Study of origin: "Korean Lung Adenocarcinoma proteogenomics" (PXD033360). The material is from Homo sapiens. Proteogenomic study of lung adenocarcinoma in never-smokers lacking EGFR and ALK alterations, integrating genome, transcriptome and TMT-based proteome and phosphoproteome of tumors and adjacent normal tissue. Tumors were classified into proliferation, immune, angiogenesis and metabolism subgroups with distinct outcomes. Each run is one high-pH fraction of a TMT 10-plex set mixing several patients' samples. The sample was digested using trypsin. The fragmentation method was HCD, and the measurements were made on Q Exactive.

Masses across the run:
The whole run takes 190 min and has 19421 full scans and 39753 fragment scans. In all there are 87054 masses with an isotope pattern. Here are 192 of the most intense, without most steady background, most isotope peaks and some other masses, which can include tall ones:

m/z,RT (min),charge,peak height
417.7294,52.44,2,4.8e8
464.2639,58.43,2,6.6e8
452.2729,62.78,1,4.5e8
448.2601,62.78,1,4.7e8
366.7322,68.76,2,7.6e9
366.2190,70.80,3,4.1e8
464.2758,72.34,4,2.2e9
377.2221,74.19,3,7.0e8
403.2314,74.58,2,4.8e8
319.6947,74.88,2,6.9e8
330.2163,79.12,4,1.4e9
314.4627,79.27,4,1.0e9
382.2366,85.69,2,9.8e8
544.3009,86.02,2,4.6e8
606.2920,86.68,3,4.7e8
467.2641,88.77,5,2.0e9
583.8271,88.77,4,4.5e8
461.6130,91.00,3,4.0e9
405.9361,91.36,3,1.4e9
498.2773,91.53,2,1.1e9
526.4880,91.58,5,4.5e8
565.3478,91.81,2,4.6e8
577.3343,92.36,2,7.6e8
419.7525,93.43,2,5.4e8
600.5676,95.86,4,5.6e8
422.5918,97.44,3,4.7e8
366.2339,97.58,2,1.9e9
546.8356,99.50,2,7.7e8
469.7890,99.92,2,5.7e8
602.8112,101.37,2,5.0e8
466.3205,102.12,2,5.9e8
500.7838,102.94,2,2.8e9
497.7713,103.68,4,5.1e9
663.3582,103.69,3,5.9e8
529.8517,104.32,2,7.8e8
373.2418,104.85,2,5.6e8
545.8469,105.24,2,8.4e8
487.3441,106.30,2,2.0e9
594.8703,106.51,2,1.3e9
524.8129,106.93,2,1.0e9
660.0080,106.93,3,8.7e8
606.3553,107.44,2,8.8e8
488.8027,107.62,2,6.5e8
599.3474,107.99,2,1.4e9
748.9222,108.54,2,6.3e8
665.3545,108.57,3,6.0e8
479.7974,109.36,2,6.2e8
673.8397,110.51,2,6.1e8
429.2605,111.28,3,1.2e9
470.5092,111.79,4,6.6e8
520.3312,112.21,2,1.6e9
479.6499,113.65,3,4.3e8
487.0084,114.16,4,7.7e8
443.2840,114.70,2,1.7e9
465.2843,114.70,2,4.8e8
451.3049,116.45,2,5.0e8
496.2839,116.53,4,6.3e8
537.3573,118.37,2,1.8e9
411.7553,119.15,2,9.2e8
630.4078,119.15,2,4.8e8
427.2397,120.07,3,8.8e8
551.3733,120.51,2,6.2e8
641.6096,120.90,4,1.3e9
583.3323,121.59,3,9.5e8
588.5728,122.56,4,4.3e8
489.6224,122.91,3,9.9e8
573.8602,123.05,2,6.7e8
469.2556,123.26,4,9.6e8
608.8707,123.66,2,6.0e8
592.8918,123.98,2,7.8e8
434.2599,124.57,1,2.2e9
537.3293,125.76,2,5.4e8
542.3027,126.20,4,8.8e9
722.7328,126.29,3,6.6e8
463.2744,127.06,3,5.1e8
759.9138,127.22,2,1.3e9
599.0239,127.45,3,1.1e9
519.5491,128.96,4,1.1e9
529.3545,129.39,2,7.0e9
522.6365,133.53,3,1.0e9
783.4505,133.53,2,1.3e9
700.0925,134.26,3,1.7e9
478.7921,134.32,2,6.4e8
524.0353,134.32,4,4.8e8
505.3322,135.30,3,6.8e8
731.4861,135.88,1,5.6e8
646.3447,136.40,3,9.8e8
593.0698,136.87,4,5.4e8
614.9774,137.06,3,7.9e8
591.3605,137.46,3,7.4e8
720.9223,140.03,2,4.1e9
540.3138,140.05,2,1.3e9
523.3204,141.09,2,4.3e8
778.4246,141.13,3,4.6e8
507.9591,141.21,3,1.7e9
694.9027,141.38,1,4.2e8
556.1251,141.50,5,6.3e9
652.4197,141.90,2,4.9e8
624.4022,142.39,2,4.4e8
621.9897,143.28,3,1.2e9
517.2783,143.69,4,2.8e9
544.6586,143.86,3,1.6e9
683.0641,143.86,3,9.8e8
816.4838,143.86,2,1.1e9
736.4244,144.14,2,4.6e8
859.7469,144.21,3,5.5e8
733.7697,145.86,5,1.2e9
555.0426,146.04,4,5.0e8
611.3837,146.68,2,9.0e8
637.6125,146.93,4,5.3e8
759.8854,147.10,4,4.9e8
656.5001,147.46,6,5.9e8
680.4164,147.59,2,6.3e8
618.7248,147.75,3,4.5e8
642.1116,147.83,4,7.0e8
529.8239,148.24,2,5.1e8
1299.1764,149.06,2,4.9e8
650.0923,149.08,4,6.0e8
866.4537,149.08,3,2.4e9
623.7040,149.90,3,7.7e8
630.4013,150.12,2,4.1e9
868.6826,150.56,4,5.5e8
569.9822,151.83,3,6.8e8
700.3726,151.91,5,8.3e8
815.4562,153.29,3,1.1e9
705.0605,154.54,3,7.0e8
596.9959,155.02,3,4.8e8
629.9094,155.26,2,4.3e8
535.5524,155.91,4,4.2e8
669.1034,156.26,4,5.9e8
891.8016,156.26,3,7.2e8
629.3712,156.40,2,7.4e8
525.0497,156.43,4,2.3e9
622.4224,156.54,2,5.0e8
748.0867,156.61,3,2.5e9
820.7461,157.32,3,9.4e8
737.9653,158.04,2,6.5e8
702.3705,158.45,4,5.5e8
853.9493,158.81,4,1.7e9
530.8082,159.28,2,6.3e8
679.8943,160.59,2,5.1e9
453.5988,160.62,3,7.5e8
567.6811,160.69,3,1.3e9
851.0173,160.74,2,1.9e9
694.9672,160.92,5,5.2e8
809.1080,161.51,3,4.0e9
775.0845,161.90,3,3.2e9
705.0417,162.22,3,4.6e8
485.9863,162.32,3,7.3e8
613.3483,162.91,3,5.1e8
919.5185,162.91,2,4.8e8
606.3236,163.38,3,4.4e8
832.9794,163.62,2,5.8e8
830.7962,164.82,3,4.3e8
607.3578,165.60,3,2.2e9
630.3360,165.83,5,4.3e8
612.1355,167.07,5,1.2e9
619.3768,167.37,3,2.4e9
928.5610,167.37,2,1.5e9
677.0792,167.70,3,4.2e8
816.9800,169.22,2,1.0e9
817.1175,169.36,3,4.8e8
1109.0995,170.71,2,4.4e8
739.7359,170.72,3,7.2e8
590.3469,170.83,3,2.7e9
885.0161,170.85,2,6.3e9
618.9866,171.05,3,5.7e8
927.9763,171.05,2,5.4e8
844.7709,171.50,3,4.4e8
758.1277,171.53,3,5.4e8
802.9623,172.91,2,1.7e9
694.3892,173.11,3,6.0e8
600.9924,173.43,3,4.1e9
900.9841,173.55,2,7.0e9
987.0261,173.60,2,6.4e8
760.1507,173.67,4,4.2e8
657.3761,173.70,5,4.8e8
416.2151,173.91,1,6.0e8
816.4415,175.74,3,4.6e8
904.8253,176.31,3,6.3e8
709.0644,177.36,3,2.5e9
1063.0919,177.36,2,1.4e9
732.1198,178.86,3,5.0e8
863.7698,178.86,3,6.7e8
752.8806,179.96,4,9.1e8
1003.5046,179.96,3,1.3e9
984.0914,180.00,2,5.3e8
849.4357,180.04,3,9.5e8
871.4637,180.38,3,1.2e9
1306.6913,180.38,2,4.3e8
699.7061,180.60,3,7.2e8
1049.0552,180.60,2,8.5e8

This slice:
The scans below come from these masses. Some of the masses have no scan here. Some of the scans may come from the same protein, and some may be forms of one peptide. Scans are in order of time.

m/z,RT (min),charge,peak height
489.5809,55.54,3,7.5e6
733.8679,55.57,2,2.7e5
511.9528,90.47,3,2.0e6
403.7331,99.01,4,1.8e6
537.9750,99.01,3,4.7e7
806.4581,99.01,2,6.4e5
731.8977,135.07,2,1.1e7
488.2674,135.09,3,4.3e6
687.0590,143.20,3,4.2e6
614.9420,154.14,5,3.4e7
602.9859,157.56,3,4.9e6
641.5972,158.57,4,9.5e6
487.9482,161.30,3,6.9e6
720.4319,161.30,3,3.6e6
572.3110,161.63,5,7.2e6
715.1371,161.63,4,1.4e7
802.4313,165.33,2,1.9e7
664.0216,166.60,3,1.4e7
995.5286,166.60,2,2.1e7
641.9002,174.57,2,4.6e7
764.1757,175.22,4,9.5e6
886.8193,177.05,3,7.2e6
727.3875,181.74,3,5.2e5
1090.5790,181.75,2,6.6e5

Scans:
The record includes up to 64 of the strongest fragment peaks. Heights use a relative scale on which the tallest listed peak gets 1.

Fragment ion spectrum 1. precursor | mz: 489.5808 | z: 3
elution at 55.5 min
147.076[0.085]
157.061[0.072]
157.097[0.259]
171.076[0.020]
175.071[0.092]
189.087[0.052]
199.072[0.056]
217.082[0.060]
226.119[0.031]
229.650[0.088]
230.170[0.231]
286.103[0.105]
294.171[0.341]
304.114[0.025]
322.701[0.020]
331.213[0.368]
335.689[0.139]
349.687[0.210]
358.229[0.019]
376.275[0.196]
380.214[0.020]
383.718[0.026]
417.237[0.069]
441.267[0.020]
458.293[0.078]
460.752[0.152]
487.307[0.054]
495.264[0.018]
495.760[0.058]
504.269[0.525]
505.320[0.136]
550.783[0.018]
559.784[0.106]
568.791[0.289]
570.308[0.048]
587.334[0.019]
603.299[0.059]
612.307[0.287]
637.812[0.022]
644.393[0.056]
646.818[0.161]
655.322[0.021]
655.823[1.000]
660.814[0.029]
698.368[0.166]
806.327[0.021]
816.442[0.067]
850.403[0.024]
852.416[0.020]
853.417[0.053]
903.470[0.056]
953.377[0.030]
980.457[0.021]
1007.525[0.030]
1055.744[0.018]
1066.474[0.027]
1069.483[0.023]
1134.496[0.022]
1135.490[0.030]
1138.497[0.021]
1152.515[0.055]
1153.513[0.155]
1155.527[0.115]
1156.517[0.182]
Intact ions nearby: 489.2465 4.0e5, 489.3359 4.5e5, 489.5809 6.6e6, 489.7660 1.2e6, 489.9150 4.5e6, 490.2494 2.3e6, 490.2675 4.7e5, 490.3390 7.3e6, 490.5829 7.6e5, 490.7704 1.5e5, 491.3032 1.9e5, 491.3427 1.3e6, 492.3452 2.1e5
Identified fragments: int(SS-CO) (147.076); int(SS-H2O) (157.061); b2 (157.097); int(SS) (175.071); int(SE-CO) (189.087); int(SE-H2O) (199.072); int(SE) (217.082); b3-H2O (226.119); whole tag (230.170); int(SSE-H2O) (286.103); int(SSE) (304.114); y3-NH3²⁺ (322.701); y3²⁺ (331.213); y1 (376.275); y4-NH3²⁺ (380.214); y5²⁺ (417.237); y6²⁺ (460.752); y2-H2O (487.307); y7-H2O²⁺ (495.264); y7-NH3²⁺ (495.760); y7²⁺ (504.269); y2 (505.320); y8-H2O²⁺ (559.784); y8²⁺ (568.791); y9-H2O²⁺ (603.299); y9²⁺ (612.307); y3-NH3 (644.393); y10-H2O²⁺ (646.818); y10²⁺ (655.823); y5-NH3 (816.442); y6-NH3 (903.470); y7 (1007.525)
First choice: GVSSESSGDREK(tmt) - 99%
Source protein: Splicing factor 3B subunit 2 (SF3B2, Q13435)

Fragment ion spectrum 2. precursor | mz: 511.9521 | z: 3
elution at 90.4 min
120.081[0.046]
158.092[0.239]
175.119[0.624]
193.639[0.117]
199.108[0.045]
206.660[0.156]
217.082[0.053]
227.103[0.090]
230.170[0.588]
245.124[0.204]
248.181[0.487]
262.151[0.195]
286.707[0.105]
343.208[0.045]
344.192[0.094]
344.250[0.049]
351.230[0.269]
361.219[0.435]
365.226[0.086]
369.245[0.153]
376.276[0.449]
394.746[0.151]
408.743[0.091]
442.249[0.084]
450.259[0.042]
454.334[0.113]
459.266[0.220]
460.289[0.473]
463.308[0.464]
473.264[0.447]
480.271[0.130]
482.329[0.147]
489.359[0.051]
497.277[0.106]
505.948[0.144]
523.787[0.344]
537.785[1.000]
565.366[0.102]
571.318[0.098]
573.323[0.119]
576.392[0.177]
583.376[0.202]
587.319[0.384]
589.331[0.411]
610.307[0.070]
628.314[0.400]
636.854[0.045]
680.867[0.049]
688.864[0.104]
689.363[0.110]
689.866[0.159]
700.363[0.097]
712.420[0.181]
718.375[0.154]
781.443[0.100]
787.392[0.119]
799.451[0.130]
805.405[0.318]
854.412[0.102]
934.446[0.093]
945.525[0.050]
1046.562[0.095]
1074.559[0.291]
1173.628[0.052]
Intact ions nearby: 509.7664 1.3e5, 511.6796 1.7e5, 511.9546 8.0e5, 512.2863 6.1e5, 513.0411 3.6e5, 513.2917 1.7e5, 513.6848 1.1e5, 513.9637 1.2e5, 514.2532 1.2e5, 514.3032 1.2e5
Identified fragments: y1-NH3 (158.092); y1 (175.119); b1²⁺ (193.639); int(ES) (217.082); whole tag (230.170); y2-NH3 (245.124); y2 (262.151); y3-H2O (343.208); y3-NH3 (344.192); y3 (361.219); b4²⁺ (365.226); b5²⁺ (408.743); y4 (460.289); b6²⁺ (473.264); b2-NH3 (482.329); precursor-H2O³⁺ (505.948); b7²⁺ (537.785); y5-H2O (571.318); b3-NH3 (583.376); b8²⁺ (587.319); y5 (589.331); b9²⁺ (636.854); y6-H2O (700.363); b4-NH3 (712.420); y6 (718.375); y7-H2O (787.392); b5-NH3 (799.451); y7 (805.405); y8 (934.446); b6 (945.525); a7 (1046.562); b7 (1074.559); b8 (1173.628)
First choice: (tmt)-RITESEEVVSR - 99%
Source protein: Prelamin-A/C (LMNA, P02545)

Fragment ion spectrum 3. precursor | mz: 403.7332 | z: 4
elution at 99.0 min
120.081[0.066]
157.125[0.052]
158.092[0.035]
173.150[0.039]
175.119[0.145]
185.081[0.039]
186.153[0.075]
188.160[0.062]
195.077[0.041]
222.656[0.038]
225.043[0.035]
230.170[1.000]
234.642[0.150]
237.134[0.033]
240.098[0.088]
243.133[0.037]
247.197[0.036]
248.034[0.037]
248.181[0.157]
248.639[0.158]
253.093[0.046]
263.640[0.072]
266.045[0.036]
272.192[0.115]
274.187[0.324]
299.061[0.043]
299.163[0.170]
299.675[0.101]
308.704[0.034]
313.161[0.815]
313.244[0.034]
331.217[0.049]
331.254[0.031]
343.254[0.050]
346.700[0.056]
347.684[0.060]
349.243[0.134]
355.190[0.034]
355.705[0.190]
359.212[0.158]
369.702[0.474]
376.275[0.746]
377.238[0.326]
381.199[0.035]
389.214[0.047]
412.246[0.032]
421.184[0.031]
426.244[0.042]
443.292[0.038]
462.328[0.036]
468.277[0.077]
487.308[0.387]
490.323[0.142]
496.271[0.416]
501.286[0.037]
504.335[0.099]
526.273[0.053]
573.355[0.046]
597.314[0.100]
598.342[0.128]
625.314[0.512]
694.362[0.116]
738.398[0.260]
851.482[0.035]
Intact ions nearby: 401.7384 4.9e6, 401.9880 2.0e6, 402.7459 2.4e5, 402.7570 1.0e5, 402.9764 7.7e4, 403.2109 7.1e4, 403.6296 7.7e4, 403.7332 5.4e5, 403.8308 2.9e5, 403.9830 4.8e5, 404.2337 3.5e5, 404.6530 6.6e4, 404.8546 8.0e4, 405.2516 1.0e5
Identified fragments: whole tag (230.170); int(EL) (243.133); b2²⁺ (248.639); b3²⁺ (313.161); a1 (331.217); b1 (359.212); b4²⁺ (369.702); y1 (376.275); b5²⁺ (426.244); a2 (468.277); y2-NH3 (487.308); b2 (496.271); y2 (504.335); a3 (597.314); b3 (625.314); b4 (738.398); b5 (851.482)
First choice: (tmt)-EHELLEQQK(tmt) - 99%
Source protein: Splicing factor 3B subunit 2 (SF3B2, Q13435)

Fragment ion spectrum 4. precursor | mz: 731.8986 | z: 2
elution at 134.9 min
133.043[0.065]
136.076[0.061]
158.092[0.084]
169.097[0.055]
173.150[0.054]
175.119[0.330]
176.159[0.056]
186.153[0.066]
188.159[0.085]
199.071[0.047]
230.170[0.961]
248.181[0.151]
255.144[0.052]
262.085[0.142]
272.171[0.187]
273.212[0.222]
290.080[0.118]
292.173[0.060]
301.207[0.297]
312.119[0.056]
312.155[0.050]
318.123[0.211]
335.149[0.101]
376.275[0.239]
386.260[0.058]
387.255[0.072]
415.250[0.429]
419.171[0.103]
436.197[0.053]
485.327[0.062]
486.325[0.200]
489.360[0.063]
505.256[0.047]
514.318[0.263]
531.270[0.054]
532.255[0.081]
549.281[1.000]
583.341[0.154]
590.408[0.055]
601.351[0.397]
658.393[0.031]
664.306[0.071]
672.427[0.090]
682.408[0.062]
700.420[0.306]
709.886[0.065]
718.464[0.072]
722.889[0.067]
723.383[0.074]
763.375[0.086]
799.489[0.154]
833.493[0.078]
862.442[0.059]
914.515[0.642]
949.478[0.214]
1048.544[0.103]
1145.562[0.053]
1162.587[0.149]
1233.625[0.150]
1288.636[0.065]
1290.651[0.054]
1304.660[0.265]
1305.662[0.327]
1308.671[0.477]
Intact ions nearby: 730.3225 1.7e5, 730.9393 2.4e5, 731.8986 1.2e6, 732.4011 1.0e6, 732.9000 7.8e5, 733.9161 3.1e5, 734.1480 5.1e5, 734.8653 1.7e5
Identified fragments: imm(C(cam)) (133.043); y1-NH3 (158.092); y1 (175.119); whole tag (230.170); int(TC(cam)) (262.085); a1 (273.212); b1 (301.207); y2-NH3 (318.123); y2 (335.149); a2 (387.255); b2 (415.250); y3-NH3 (419.171); y3 (436.197); a3 (486.325); b3 (514.318); y4-H2O (531.270); y4-NH3 (532.255); y4 (549.281); b4-H2O (583.341); b4 (601.351); y5 (664.306); a5 (672.427); b5-H2O (682.408); b5 (700.420); precursor-H2O²⁺ (722.889); precursor-NH3²⁺ (723.383); y6 (763.375); b6 (799.489); y7 (862.442); b7 (914.515); y8 (949.478); y9 (1048.544); y10-NH3 (1145.562); y10 (1162.587)
First choice: (tmt)-ANVSVVDLTC(cam)R - 99%
Source protein: Glyceraldehyde-3-phosphate dehydrogenase (GAPDH, P04406)

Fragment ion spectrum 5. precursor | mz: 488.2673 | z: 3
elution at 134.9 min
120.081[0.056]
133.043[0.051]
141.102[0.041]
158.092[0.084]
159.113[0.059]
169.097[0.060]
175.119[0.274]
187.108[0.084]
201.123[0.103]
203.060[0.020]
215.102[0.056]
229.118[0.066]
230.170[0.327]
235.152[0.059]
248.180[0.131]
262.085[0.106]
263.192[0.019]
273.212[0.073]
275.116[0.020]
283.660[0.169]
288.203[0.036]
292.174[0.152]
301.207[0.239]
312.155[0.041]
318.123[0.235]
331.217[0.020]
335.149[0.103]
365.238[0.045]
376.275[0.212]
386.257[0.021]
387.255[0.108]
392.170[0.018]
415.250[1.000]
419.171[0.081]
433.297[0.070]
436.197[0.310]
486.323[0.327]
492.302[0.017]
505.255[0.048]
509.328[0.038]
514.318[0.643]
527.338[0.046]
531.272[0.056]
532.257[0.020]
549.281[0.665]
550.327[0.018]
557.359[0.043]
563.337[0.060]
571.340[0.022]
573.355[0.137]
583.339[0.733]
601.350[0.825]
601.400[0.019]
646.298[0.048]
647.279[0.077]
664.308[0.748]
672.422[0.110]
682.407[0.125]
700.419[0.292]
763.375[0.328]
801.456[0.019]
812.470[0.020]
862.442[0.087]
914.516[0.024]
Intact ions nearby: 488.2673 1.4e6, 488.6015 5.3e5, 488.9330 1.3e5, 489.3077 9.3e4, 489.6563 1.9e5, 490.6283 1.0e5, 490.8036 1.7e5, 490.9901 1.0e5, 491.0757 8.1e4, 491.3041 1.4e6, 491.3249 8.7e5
Same neutral mass as scan 4, in a different charge state and at about the same time. Recurring here: scan 4's b7, y1, y2, y3, y4, y5, y6 and y7.
Identified fragments: imm(C(cam)) (133.043); y1-NH3 (158.092); int(VS-CO) (159.113); int(VS-H2O) (169.097); y1 (175.119); int(VS) (187.108); int(DL-CO) (201.123); int(VD) (215.102); int(DL) (229.118); whole tag (230.170); int(TC(cam)) (262.085); a1 (273.212); b1 (301.207); y2-NH3 (318.123); y2 (335.149); a2 (387.255); b2 (415.250); y3-NH3 (419.171); y3 (436.197); a3 (486.323); b3 (514.318); y4-H2O (531.272); y4-NH3 (532.257); y4 (549.281); a4 (573.355); b4-H2O (583.339); b4 (601.350); y5-H2O (646.298); y5-NH3 (647.279); y5 (664.308); a5 (672.422); b5-H2O (682.407); b5 (700.419); y6 (763.375); y7 (862.442); b7 (914.516)
First choice: (tmt)-ANVSVVDLTC(cam)R - 99%
Source protein: Glyceraldehyde-3-phosphate dehydrogenase (GAPDH, P04406)

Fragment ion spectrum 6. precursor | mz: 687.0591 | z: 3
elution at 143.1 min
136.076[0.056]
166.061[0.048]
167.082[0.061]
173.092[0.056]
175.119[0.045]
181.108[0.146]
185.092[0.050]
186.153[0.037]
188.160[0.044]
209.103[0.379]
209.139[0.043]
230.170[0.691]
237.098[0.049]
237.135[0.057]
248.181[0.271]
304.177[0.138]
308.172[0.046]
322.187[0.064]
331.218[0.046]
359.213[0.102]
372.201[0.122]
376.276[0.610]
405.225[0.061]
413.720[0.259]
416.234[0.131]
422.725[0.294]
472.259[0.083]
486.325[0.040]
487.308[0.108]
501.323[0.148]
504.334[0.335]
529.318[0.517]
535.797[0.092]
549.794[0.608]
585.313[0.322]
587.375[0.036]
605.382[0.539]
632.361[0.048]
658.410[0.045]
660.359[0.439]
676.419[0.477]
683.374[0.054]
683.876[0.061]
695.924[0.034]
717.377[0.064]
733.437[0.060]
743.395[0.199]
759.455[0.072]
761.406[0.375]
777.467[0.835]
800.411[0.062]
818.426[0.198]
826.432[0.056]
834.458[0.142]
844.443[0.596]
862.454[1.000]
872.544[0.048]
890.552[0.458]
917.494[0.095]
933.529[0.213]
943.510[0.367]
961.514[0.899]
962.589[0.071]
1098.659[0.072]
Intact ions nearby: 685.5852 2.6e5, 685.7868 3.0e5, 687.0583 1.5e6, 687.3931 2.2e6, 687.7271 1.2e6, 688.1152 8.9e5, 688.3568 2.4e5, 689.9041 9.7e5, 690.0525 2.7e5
Identified fragments: int(TA) (173.092); int(HA-CO) (181.108); int(HA) (209.103); int(VH-CO) (209.139); whole tag (230.170); int(VH) (237.135); int(VHA) (308.172); int(HAI) (322.187); a1 (331.218); b1 (359.213); y1 (376.276); b2 (416.234); y2-H2O (486.325); y2-NH3 (487.308); a3 (501.323); y2 (504.334); b3 (529.318); b8²⁺ (549.794); b9²⁺ (585.313); y3-H2O (587.375); y3 (605.382); a4 (632.361); y4-H2O (658.410); b4 (660.359); y4 (676.419); b11-H2O²⁺ (683.374); b11-H2O²⁺ isotope (683.876); b5-H2O (743.395); y5-H2O (759.455); b5 (761.406); y5 (777.467); a6 (834.458); b6-H2O (844.443); b6 (862.454); y6-H2O (872.544); y6 (890.552); a7 (933.529); b7-H2O (943.510); b7 (961.514)
First choice: (tmt)-EGLMTTVHAITATQK(tmt) - 99%
Source protein: Glyceraldehyde-3-phosphate dehydrogenase (GAPDH, P04406)

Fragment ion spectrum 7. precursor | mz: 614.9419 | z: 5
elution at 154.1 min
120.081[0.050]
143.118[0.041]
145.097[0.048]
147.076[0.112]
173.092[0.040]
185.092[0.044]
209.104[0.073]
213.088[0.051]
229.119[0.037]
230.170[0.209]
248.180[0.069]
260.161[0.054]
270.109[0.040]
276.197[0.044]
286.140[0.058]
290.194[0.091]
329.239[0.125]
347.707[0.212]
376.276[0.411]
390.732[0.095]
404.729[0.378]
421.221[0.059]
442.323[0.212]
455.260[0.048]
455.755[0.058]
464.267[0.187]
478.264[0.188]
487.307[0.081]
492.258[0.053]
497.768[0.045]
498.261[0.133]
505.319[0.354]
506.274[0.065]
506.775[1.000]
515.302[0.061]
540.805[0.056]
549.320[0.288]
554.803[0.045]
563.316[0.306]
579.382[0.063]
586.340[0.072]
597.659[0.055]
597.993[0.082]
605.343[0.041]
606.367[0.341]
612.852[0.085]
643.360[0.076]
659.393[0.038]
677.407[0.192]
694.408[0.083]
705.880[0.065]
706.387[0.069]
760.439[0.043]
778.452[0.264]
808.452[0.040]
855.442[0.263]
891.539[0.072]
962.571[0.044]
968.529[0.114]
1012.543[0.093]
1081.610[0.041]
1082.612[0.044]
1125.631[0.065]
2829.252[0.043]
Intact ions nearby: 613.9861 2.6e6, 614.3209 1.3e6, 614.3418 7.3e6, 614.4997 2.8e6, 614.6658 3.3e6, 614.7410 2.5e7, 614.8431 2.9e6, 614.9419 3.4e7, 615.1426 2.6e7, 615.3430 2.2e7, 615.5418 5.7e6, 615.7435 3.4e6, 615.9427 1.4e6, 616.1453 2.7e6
Identified fragments: imm(F) (120.081); int(TA-CO) (145.097); int(TA) (173.092); int(HA) (209.104); int(VE) (229.119); whole tag (230.170); int(VEG) (286.140); b3²⁺ (290.194); b1 (329.239); b4²⁺ (347.707); y1 (376.276); b5²⁺ (404.729); b2 (442.323); b6²⁺ (478.264); y2-H2O (487.307); b7-H2O²⁺ (497.768); b7-NH3²⁺ (498.261); y2 (505.319); b7²⁺ (506.775); b8-NH3²⁺ (554.803); b8²⁺ (563.316); b3 (579.382); y3 (606.367); b9²⁺ (612.852); y4-H2O (659.393); y4 (677.407); b4 (694.408); b11²⁺ (705.880); b11²⁺ isotope (706.387); y5-H2O (760.439); y5 (778.452); b5 (808.452); y6 (891.539); y7 (962.571); b7 (1012.543); y8-NH3 (1082.612); b8 (1125.631)
First choice: (tmt)-VIHDNFGIVEGLM(ox)TTVHAITATQ(deam)K(tmt) - 90%
Source protein: Glyceraldehyde-3-phosphate dehydrogenase (GAPDH, P04406)

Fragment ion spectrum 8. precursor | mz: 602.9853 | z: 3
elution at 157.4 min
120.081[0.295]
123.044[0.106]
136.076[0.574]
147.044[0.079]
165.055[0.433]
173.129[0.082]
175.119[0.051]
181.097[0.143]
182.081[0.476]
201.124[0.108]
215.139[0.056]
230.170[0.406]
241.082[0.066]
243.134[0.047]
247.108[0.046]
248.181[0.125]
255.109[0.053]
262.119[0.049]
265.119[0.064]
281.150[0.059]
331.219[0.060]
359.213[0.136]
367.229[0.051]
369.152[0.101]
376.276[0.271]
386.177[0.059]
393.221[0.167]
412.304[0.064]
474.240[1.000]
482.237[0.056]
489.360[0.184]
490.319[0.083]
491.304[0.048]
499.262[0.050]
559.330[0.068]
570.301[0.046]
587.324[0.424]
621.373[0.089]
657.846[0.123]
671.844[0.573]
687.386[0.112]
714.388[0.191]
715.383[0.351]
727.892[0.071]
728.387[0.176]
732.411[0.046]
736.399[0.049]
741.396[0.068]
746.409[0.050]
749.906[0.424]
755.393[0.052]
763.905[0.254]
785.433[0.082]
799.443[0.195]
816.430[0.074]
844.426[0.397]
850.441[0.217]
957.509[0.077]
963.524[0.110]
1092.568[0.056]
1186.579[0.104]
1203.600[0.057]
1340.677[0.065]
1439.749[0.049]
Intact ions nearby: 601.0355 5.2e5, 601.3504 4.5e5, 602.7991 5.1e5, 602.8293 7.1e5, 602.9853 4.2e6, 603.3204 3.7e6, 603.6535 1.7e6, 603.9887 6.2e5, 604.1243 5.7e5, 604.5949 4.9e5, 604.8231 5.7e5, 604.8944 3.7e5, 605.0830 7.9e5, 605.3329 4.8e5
Identified fragments: imm(Y) (136.076); y1 (182.081); int(EL-CO) (215.139); whole tag (230.170); int(EL) (243.134); y2 (281.150); a1 (331.219); b1 (359.213); int(NDR) (386.177); b2 (474.240); int(LNDR) (499.262); a3 (559.330); b3 (587.324); y5 (621.373); b9²⁺ (671.844); a4 (687.386); b4 (715.383); b10²⁺ (728.387); y6 (736.399); b11-NH3²⁺ (755.393); b11²⁺ (763.905); a5 (816.430); b5 (844.426); y7 (850.441); b6 (957.509); y8 (963.524); y9 (1092.568); b8 (1186.579); y10-NH3 (1203.600)
First choice: (tmt)-EDLQELNDRLAVY - 99%
Source protein: Prelamin-A/C (LMNA, P02545)

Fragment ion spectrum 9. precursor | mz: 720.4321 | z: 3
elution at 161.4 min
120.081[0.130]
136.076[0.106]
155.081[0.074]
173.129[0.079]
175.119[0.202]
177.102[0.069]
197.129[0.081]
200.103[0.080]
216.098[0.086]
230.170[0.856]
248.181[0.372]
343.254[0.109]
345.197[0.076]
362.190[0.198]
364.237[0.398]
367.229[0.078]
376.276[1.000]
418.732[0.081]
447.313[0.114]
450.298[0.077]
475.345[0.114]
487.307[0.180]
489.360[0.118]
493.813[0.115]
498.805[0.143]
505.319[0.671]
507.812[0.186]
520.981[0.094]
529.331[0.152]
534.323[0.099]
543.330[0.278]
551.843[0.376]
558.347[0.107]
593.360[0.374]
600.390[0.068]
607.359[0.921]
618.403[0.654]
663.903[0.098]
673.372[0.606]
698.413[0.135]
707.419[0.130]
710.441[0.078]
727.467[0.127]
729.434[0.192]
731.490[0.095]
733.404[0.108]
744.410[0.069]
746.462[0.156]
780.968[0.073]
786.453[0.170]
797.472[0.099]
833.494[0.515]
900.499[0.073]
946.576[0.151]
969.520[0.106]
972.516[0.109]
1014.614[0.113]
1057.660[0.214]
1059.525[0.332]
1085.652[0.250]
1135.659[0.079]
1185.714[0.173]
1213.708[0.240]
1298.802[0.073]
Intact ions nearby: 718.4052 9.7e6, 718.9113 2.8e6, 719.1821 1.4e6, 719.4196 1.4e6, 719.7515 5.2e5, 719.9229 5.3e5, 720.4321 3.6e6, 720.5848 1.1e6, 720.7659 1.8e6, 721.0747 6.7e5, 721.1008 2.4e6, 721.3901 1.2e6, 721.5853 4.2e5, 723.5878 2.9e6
Identified fragments: int(AQ) (200.103); int(SQ) (216.098); whole tag (230.170); b1 (343.254); b4²⁺ (364.237); y1 (376.276); y2-H2O (487.307); b7-H2O²⁺ (498.805); y2 (505.319); b7²⁺ (507.812); b8-H2O²⁺ (534.323); b8²⁺ (543.330); y3-H2O (600.390); b9²⁺ (607.359); y3 (618.403); b10²⁺ (663.903); b11-H2O²⁺ (698.413); b11²⁺ (707.419); b4-NH3 (710.441); b4 (727.467); y4-NH3 (729.434); y4 (746.462); b5-NH3 (797.472); y5 (833.494); y6 (946.576); b7 (1014.614); a8 (1057.660); b8 (1085.652); a9 (1185.714); b9 (1213.708)
First choice: (tmt)-IRIDSLSAQLSQLQ(deam)K(tmt) - 99%
Source protein: Prelamin-A/C (LMNA, P02545)

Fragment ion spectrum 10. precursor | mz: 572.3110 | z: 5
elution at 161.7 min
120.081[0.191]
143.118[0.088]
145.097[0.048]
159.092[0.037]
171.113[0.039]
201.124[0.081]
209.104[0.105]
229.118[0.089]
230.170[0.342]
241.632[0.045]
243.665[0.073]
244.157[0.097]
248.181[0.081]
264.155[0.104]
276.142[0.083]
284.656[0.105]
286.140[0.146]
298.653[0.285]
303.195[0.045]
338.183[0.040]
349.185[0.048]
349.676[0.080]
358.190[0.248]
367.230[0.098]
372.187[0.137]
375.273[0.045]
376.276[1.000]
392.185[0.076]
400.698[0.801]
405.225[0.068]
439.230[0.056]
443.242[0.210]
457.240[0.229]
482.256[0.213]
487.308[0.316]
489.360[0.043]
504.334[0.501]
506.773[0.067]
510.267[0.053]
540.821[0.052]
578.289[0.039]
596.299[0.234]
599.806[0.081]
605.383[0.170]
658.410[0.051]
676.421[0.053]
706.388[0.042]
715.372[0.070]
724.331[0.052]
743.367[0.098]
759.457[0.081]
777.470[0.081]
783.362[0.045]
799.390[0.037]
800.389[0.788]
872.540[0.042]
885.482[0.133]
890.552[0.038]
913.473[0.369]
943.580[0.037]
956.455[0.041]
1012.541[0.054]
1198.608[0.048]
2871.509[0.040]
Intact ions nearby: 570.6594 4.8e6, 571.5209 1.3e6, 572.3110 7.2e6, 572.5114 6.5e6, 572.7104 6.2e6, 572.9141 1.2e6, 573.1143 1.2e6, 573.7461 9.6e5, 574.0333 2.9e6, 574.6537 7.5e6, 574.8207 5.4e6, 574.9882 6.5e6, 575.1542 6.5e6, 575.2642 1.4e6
Compared with scan 6, this peptide measures about 798.36 Da heavier. Recurring here: that scan's y1, y2, y3, y4, y5 and y6.
Identified fragments: imm(F) (120.081); int(GI-CO) (143.118); int(GI) (171.113); int(TV) (201.124); int(HA) (209.104); int(VE) (229.118); whole tag (230.170); b2²⁺ (241.632); y2-NH3²⁺ (244.157); int(VEG) (286.140); b3²⁺ (298.653); y3²⁺ (303.195); int(TVH) (338.183); b1 (367.230); b4²⁺ (372.187); y1 (376.276); b5-NH3²⁺ (392.185); b5²⁺ (400.698); int(TTVH) (439.230); b6²⁺ (457.240); b2 (482.256); y2-NH3 (487.308); y2 (504.334); b7²⁺ (506.773); y8-H2O²⁺ (540.821); b3-H2O (578.289); b3 (596.299); b9²⁺ (599.806); y3 (605.383); y4-H2O (658.410); y4 (676.421); a4 (715.372); b4 (743.367); y5-H2O (759.457); y5 (777.470); b5-NH3 (783.362); b5 (800.389); y6-H2O (872.540); a6 (885.482); y6 (890.552); b6 (913.473); y7-H2O (943.580); b7 (1012.541); b9 (1198.608)
First choice: (tmt)-HDNFGIVEGLM(ox)TTVHAITATQK(tmt) - 98%
Source protein: Glyceraldehyde-3-phosphate dehydrogenase (GAPDH, P04406)

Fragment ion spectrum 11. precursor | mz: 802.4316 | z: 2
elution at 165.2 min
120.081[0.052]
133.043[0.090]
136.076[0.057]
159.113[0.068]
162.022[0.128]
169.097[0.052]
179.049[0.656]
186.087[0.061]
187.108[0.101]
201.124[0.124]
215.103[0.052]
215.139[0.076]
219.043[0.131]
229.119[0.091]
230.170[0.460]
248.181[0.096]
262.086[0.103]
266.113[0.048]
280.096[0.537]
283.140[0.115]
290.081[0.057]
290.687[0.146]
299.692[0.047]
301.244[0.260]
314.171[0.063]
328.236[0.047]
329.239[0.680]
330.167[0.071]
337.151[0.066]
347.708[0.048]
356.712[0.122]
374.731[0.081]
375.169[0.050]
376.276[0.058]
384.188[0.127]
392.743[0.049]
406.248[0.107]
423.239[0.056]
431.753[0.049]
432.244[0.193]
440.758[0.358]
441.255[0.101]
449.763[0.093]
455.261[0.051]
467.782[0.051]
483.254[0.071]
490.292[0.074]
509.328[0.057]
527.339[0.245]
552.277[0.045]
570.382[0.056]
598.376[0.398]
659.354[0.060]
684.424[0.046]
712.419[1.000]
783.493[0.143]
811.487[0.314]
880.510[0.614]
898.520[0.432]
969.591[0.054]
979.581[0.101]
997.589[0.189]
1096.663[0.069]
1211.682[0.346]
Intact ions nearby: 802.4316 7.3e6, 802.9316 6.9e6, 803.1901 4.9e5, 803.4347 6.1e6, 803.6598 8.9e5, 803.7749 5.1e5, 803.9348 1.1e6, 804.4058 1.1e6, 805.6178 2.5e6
Identified fragments: imm(C(cam)) (133.043); int(VS-CO) (159.113); int(VS-H2O) (169.097); y1 (179.049); int(AN) (186.087); int(VS) (187.108); int(DL-CO) (201.124); int(VD) (215.103); int(LT) (215.139); int(DL) (229.119); whole tag (230.170); y2-H2O (262.086); y2 (280.096); a1 (301.244); int(VVD) (314.171); b1 (329.239); int(DLT) (330.167); y3-H2O (375.169); int(PTAN) (384.188); int(PTANV) (483.254); b3-H2O (509.328); b3 (527.339); a4 (570.382); b4 (598.376); a5 (684.424); b5 (712.419); a6 (783.493); b6 (811.487); b7-H2O (880.510); b7 (898.520); a8 (969.591); b8-H2O (979.581); b8 (997.589); b9 (1096.663); b10 (1211.682)
First choice: (tmt)-VPTANVSVVDLTC(cam) - 99%
Source protein: Glyceraldehyde-3-phosphate dehydrogenase (GAPDH, P04406)

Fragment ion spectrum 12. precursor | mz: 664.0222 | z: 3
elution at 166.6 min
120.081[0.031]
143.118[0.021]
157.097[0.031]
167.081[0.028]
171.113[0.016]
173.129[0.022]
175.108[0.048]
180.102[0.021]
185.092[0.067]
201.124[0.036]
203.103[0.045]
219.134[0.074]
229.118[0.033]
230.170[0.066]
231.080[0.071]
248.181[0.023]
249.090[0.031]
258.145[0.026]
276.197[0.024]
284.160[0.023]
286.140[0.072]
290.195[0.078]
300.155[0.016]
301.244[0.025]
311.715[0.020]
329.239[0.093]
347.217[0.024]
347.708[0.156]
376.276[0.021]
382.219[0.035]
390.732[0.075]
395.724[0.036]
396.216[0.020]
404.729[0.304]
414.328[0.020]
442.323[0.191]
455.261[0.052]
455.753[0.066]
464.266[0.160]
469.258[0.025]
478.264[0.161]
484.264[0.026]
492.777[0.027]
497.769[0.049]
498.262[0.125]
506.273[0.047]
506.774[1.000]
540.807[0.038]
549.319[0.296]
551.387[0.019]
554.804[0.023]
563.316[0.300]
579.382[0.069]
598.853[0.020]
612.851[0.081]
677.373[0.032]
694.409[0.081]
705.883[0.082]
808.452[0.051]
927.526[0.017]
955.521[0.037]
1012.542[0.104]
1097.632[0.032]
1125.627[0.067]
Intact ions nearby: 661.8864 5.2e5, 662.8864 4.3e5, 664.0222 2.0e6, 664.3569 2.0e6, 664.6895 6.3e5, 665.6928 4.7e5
Relative to scan 7, the neutral mass is about 1080.63 Da lighter. Recurring here: scan 7's b5²⁺, b6²⁺, b7, b7²⁺, b8, b8²⁺, b9²⁺ and b11²⁺.
Identified fragments: imm(F) (120.081); int(GI-CO) (143.118); int(GI) (171.113); int(TT-CO) (175.108); int(TT-H2O) (185.092); y2-H2O (201.124); int(TT) (203.103); y2 (219.134); int(VE) (229.118); whole tag (230.170); int(M(ox)T-H2O) (231.080); int(M(ox)T) (249.090); int(VEG) (286.140); b3²⁺ (290.195); int(EGL) (300.155); a1 (301.244); b1 (329.239); b4²⁺ (347.708); b5-H2O²⁺ (395.724); b5-NH3²⁺ (396.216); b5²⁺ (404.729); a2 (414.328); b2 (442.323); b6-H2O²⁺ (469.258); b6²⁺ (478.264); b7-H2O²⁺ (497.769); b7-NH3²⁺ (498.262); b7²⁺ (506.774); a3 (551.387); b8-NH3²⁺ (554.804); b8²⁺ (563.316); b3 (579.382); b9²⁺ (612.851); b10²⁺ (677.373); b4 (694.409); b11²⁺ (705.883); b5 (808.452); a6 (927.526); b6 (955.521); b7 (1012.542); a8 (1097.632); b8 (1125.627)
First choice: (tmt)-VIHDNFGIVEGLM(ox)TTV - 99%
Source protein: Glyceraldehyde-3-phosphate dehydrogenase (GAPDH, P04406)

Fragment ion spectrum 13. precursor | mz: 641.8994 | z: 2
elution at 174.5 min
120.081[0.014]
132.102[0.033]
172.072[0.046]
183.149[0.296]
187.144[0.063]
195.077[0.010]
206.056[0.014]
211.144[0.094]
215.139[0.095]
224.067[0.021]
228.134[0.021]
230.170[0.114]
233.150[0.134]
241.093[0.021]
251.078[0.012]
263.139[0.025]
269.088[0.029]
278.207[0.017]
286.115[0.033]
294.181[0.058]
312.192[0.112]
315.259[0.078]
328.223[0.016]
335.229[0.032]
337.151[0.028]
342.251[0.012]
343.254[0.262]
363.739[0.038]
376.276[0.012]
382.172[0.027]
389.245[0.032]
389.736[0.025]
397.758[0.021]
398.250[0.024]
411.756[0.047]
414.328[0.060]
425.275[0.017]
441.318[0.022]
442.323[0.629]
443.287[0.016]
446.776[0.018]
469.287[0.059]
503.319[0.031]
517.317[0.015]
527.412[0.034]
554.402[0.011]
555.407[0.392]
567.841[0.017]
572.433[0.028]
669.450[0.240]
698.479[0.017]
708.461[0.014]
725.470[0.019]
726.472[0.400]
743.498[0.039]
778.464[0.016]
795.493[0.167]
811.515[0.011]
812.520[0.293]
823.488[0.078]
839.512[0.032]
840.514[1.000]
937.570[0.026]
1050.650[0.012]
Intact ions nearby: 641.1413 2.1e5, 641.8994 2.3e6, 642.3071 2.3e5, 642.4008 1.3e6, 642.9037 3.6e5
Identified fragments: y1 (132.102); int(NG) (172.072); int(PI-CO) (183.149); int(PI) (211.144); y2-H2O (215.139); int(IN) (228.134); whole tag (230.170); y2 (233.150); int(NGN) (286.115); int(PIT-H2O) (294.181); int(PIT) (312.192); a1 (315.259); y3-H2O (328.223); b1 (343.254); a2 (414.328); y4-H2O (425.275); b2 (442.323); y4 (443.287); a3 (527.412); b3 (555.407); b4 (669.450); a5 (698.479); b5-H2O (708.461); b5 (726.472); a6 (812.520); b6-NH3 (823.488); b6 (840.514); b7 (937.570); b8 (1050.650)
First choice: (tmt)-LVINGNPITI - 99%
Source protein: Glyceraldehyde-3-phosphate dehydrogenase (GAPDH, P04406)

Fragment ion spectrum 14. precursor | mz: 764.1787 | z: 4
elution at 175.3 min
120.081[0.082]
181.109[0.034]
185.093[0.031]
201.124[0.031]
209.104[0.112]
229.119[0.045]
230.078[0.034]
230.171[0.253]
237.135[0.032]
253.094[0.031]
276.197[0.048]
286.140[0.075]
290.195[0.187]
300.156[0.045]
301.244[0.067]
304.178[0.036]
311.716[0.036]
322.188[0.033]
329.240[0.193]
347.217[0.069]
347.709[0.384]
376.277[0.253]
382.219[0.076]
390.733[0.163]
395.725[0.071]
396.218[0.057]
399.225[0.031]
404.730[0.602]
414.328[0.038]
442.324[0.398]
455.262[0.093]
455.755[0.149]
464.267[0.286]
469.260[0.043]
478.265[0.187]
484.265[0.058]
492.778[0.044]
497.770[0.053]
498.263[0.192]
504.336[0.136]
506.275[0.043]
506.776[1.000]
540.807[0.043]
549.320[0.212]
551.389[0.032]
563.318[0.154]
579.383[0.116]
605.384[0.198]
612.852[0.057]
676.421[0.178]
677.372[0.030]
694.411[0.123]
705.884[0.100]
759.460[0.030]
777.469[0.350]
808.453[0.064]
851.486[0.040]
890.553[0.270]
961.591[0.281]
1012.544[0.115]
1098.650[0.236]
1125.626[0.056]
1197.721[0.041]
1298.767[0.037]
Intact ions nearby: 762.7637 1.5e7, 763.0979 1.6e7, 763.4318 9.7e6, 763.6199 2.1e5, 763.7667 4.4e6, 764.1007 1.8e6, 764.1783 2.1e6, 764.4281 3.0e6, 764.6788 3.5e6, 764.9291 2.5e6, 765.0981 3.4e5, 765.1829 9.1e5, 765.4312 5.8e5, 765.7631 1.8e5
Relative to scan 6, the neutral mass is about 994.53 Da heavier. Recurring here: scan 6's y1, y2, y3, y4, y5 and y6.
Identified fragments: imm(F) (120.081); int(HA-CO) (181.109); int(TV) (201.124); int(HA) (209.104); int(VE) (229.119); int(DN) (230.078); whole tag (230.171); int(VH) (237.135); int(HD) (253.094); int(VEG) (286.140); b3²⁺ (290.195); int(EGL) (300.156); a1 (301.244); int(HAI) (322.188); b1 (329.240); b4²⁺ (347.709); y1 (376.277); b5-H2O²⁺ (395.725); b5-NH3²⁺ (396.218); int(GIVE) (399.225); b5²⁺ (404.730); a2 (414.328); b2 (442.324); b6-H2O²⁺ (469.260); b6²⁺ (478.265); b7-H2O²⁺ (497.770); b7-NH3²⁺ (498.263); y2 (504.336); b7²⁺ (506.776); a3 (551.389); b8²⁺ (563.318); b3 (579.383); y3 (605.384); b9²⁺ (612.852); y4 (676.421); b10²⁺ (677.372); b4 (694.411); b11²⁺ (705.884); y5-H2O (759.460); y5 (777.469); b5 (808.453); y6 (890.553); y7 (961.591); b7 (1012.544); y8 (1098.650); b8 (1125.626); y9 (1197.721); y10 (1298.767)
First choice: (tmt)-VIHDNFGIVEGLMTTVHAITATQK(tmt) - 99%
Source protein: Glyceraldehyde-3-phosphate dehydrogenase (GAPDH, P04406)

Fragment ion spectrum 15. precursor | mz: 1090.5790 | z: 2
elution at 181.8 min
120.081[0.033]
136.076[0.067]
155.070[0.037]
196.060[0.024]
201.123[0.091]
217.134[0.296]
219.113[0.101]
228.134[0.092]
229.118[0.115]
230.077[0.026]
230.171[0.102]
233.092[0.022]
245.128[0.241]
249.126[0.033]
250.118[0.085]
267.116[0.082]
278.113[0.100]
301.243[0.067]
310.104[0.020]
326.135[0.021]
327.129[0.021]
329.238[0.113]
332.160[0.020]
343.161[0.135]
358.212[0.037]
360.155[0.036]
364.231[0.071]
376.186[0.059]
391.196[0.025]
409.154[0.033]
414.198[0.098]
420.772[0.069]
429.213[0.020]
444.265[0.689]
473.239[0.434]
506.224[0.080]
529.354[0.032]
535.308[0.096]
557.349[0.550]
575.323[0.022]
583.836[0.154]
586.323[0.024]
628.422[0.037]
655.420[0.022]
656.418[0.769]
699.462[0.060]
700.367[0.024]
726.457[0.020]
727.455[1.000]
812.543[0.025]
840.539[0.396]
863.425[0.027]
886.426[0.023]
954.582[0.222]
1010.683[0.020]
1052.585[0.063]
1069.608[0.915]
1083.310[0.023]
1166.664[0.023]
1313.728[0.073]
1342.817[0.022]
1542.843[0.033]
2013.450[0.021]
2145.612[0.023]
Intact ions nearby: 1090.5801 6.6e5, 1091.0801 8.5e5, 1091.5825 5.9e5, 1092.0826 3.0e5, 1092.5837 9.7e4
Identified fragments: imm(F) (120.081); imm(Y) (136.076); int(DI-CO) (201.123); int(PF-CO) (217.134); int(IN) (228.134); int(DI) (229.118); int(ND) (230.077); whole tag (230.171); int(PF) (245.128); y2 (249.126); int(NY-CO) (250.118); int(NY) (278.113); a1 (301.243); int(NDP) (327.129); b1 (329.238); int(IND) (343.161); int(PFI) (358.212); int(DPF) (360.155); int(FID) (376.186); int(LNY) (391.196); int(NYM) (409.154); int(AIND) (414.198); b2 (444.265); int(DPFI) (473.239); int(DLNY) (506.224); a3 (529.354); b3 (557.349); int(PFIDL) (586.323); a4 (628.422); b4 (656.418); a5 (699.462); int(PFIDLN) (700.367); b5 (727.455); a6 (812.543); b6 (840.539); b7 (954.582); b8-NH3 (1052.585); b8 (1069.608); b9 (1166.664); b10 (1313.728)
First choice: (tmt)-VDIVAINDPFIDLNYMV - 99%
Source protein: Glyceraldehyde-3-phosphate dehydrogenase (GAPDH, P04406)

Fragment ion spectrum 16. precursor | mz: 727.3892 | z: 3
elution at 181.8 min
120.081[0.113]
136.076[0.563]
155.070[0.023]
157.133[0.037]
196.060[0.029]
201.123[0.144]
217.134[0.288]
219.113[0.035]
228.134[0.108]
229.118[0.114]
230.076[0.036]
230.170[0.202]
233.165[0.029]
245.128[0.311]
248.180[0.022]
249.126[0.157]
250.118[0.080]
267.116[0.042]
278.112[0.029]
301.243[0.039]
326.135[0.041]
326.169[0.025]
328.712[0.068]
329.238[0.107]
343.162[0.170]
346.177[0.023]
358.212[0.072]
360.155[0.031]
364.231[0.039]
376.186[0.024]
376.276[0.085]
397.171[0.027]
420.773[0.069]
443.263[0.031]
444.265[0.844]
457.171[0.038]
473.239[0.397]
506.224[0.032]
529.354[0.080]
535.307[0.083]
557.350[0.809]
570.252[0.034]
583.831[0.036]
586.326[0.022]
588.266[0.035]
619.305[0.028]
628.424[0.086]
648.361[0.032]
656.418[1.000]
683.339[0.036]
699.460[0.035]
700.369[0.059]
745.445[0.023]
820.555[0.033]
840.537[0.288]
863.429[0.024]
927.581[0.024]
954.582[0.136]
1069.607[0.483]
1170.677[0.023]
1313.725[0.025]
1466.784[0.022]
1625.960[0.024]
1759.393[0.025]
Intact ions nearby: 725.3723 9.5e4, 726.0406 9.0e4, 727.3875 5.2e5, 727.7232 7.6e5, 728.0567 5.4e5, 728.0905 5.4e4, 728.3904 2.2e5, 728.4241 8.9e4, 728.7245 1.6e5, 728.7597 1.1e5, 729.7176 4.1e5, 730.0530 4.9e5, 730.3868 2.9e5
Same neutral mass as scan 15, at another charge and at about the same time. Recurring here: scan 15's b2, b3, b4, b6, b7, b8, b10 and y2.
Identified fragments: imm(F) (120.081); imm(Y) (136.076); int(DI-CO) (201.123); int(PF-CO) (217.134); int(IN) (228.134); int(DI) (229.118); int(ND) (230.076); whole tag (230.170); int(PF) (245.128); y2 (249.126); int(NY-CO) (250.118); int(NY) (278.112); a1 (301.243); b1 (329.238); int(IND) (343.162); int(PFI) (358.212); int(DPF) (360.155); int(FID) (376.186); b2 (444.265); int(DPFI) (473.239); int(DLNY) (506.224); a3 (529.354); b3 (557.350); int(PFIDL) (586.326); a4 (628.424); b4 (656.418); int(PFIDLN) (700.369); b6 (840.537); b7 (954.582); b8 (1069.607); b10 (1313.725)
First choice: (tmt)-VDIVAINDPFIDLNYMV - 99%
Source protein: Glyceraldehyde-3-phosphate dehydrogenase (GAPDH, P04406)

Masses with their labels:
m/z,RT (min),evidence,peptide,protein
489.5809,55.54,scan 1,GVSSESSGDREK(tmt),SF3B2
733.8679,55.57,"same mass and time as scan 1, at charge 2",GVSSESSGDREK(tmt),SF3B2
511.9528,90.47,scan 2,(tmt)-RITESEEVVSR,LMNA
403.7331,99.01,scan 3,(tmt)-EHELLEQQK(tmt),SF3B2
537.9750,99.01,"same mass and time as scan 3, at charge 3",(tmt)-EHELLEQQK(tmt),SF3B2
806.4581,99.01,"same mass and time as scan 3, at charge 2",(tmt)-EHELLEQQK(tmt),SF3B2
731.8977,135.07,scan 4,(tmt)-ANVSVVDLTC(cam)R,GAPDH
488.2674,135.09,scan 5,(tmt)-ANVSVVDLTC(cam)R,GAPDH
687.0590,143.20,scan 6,(tmt)-EGLMTTVHAITATQK(tmt),GAPDH
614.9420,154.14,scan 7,(tmt)-VIHDNFGIVEGLM(ox)TTVHAITATQ(deam)K(tmt),GAPDH
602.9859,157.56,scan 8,(tmt)-EDLQELNDRLAVY,LMNA
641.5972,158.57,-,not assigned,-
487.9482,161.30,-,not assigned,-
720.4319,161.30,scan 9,(tmt)-IRIDSLSAQLSQLQ(deam)K(tmt),LMNA
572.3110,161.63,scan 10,(tmt)-HDNFGIVEGLM(ox)TTVHAITATQK(tmt),GAPDH
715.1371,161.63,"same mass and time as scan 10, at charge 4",(tmt)-HDNFGIVEGLM(ox)TTVHAITATQK(tmt),GAPDH
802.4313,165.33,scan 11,(tmt)-VPTANVSVVDLTC(cam),GAPDH
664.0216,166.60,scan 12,(tmt)-VIHDNFGIVEGLM(ox)TTV,GAPDH
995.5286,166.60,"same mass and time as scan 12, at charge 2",(tmt)-VIHDNFGIVEGLM(ox)TTV,GAPDH
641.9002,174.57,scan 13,(tmt)-LVINGNPITI,GAPDH
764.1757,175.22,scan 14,(tmt)-VIHDNFGIVEGLMTTVHAITATQK(tmt),GAPDH
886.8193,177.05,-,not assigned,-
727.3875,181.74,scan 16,(tmt)-VDIVAINDPFIDLNYMV,GAPDH
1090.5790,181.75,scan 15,(tmt)-VDIVAINDPFIDLNYMV,GAPDH

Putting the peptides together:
- Scans 1 and 3: 2 peptides of Splicing factor 3B subunit 2 (SF3B2, Q13435). These scans cover residues 174-182 and 341-352 of its 895 residues.
- Scans 2, 8 and 9: 3 peptides of Prelamin-A/C (LMNA, P02545). These scans cover residues 33-45, 62-72 and 297-311 of its 664 residues.
- Scans 4, 5, 6, 7, 10, 11, 12, 13, 14, 15 and 16: 8 peptides of Glyceraldehyde-3-phosphate dehydrogenase (GAPDH, P04406). These scans cover residues 28-44, 67-76, 163-186 and 235-248 of its 335 residues.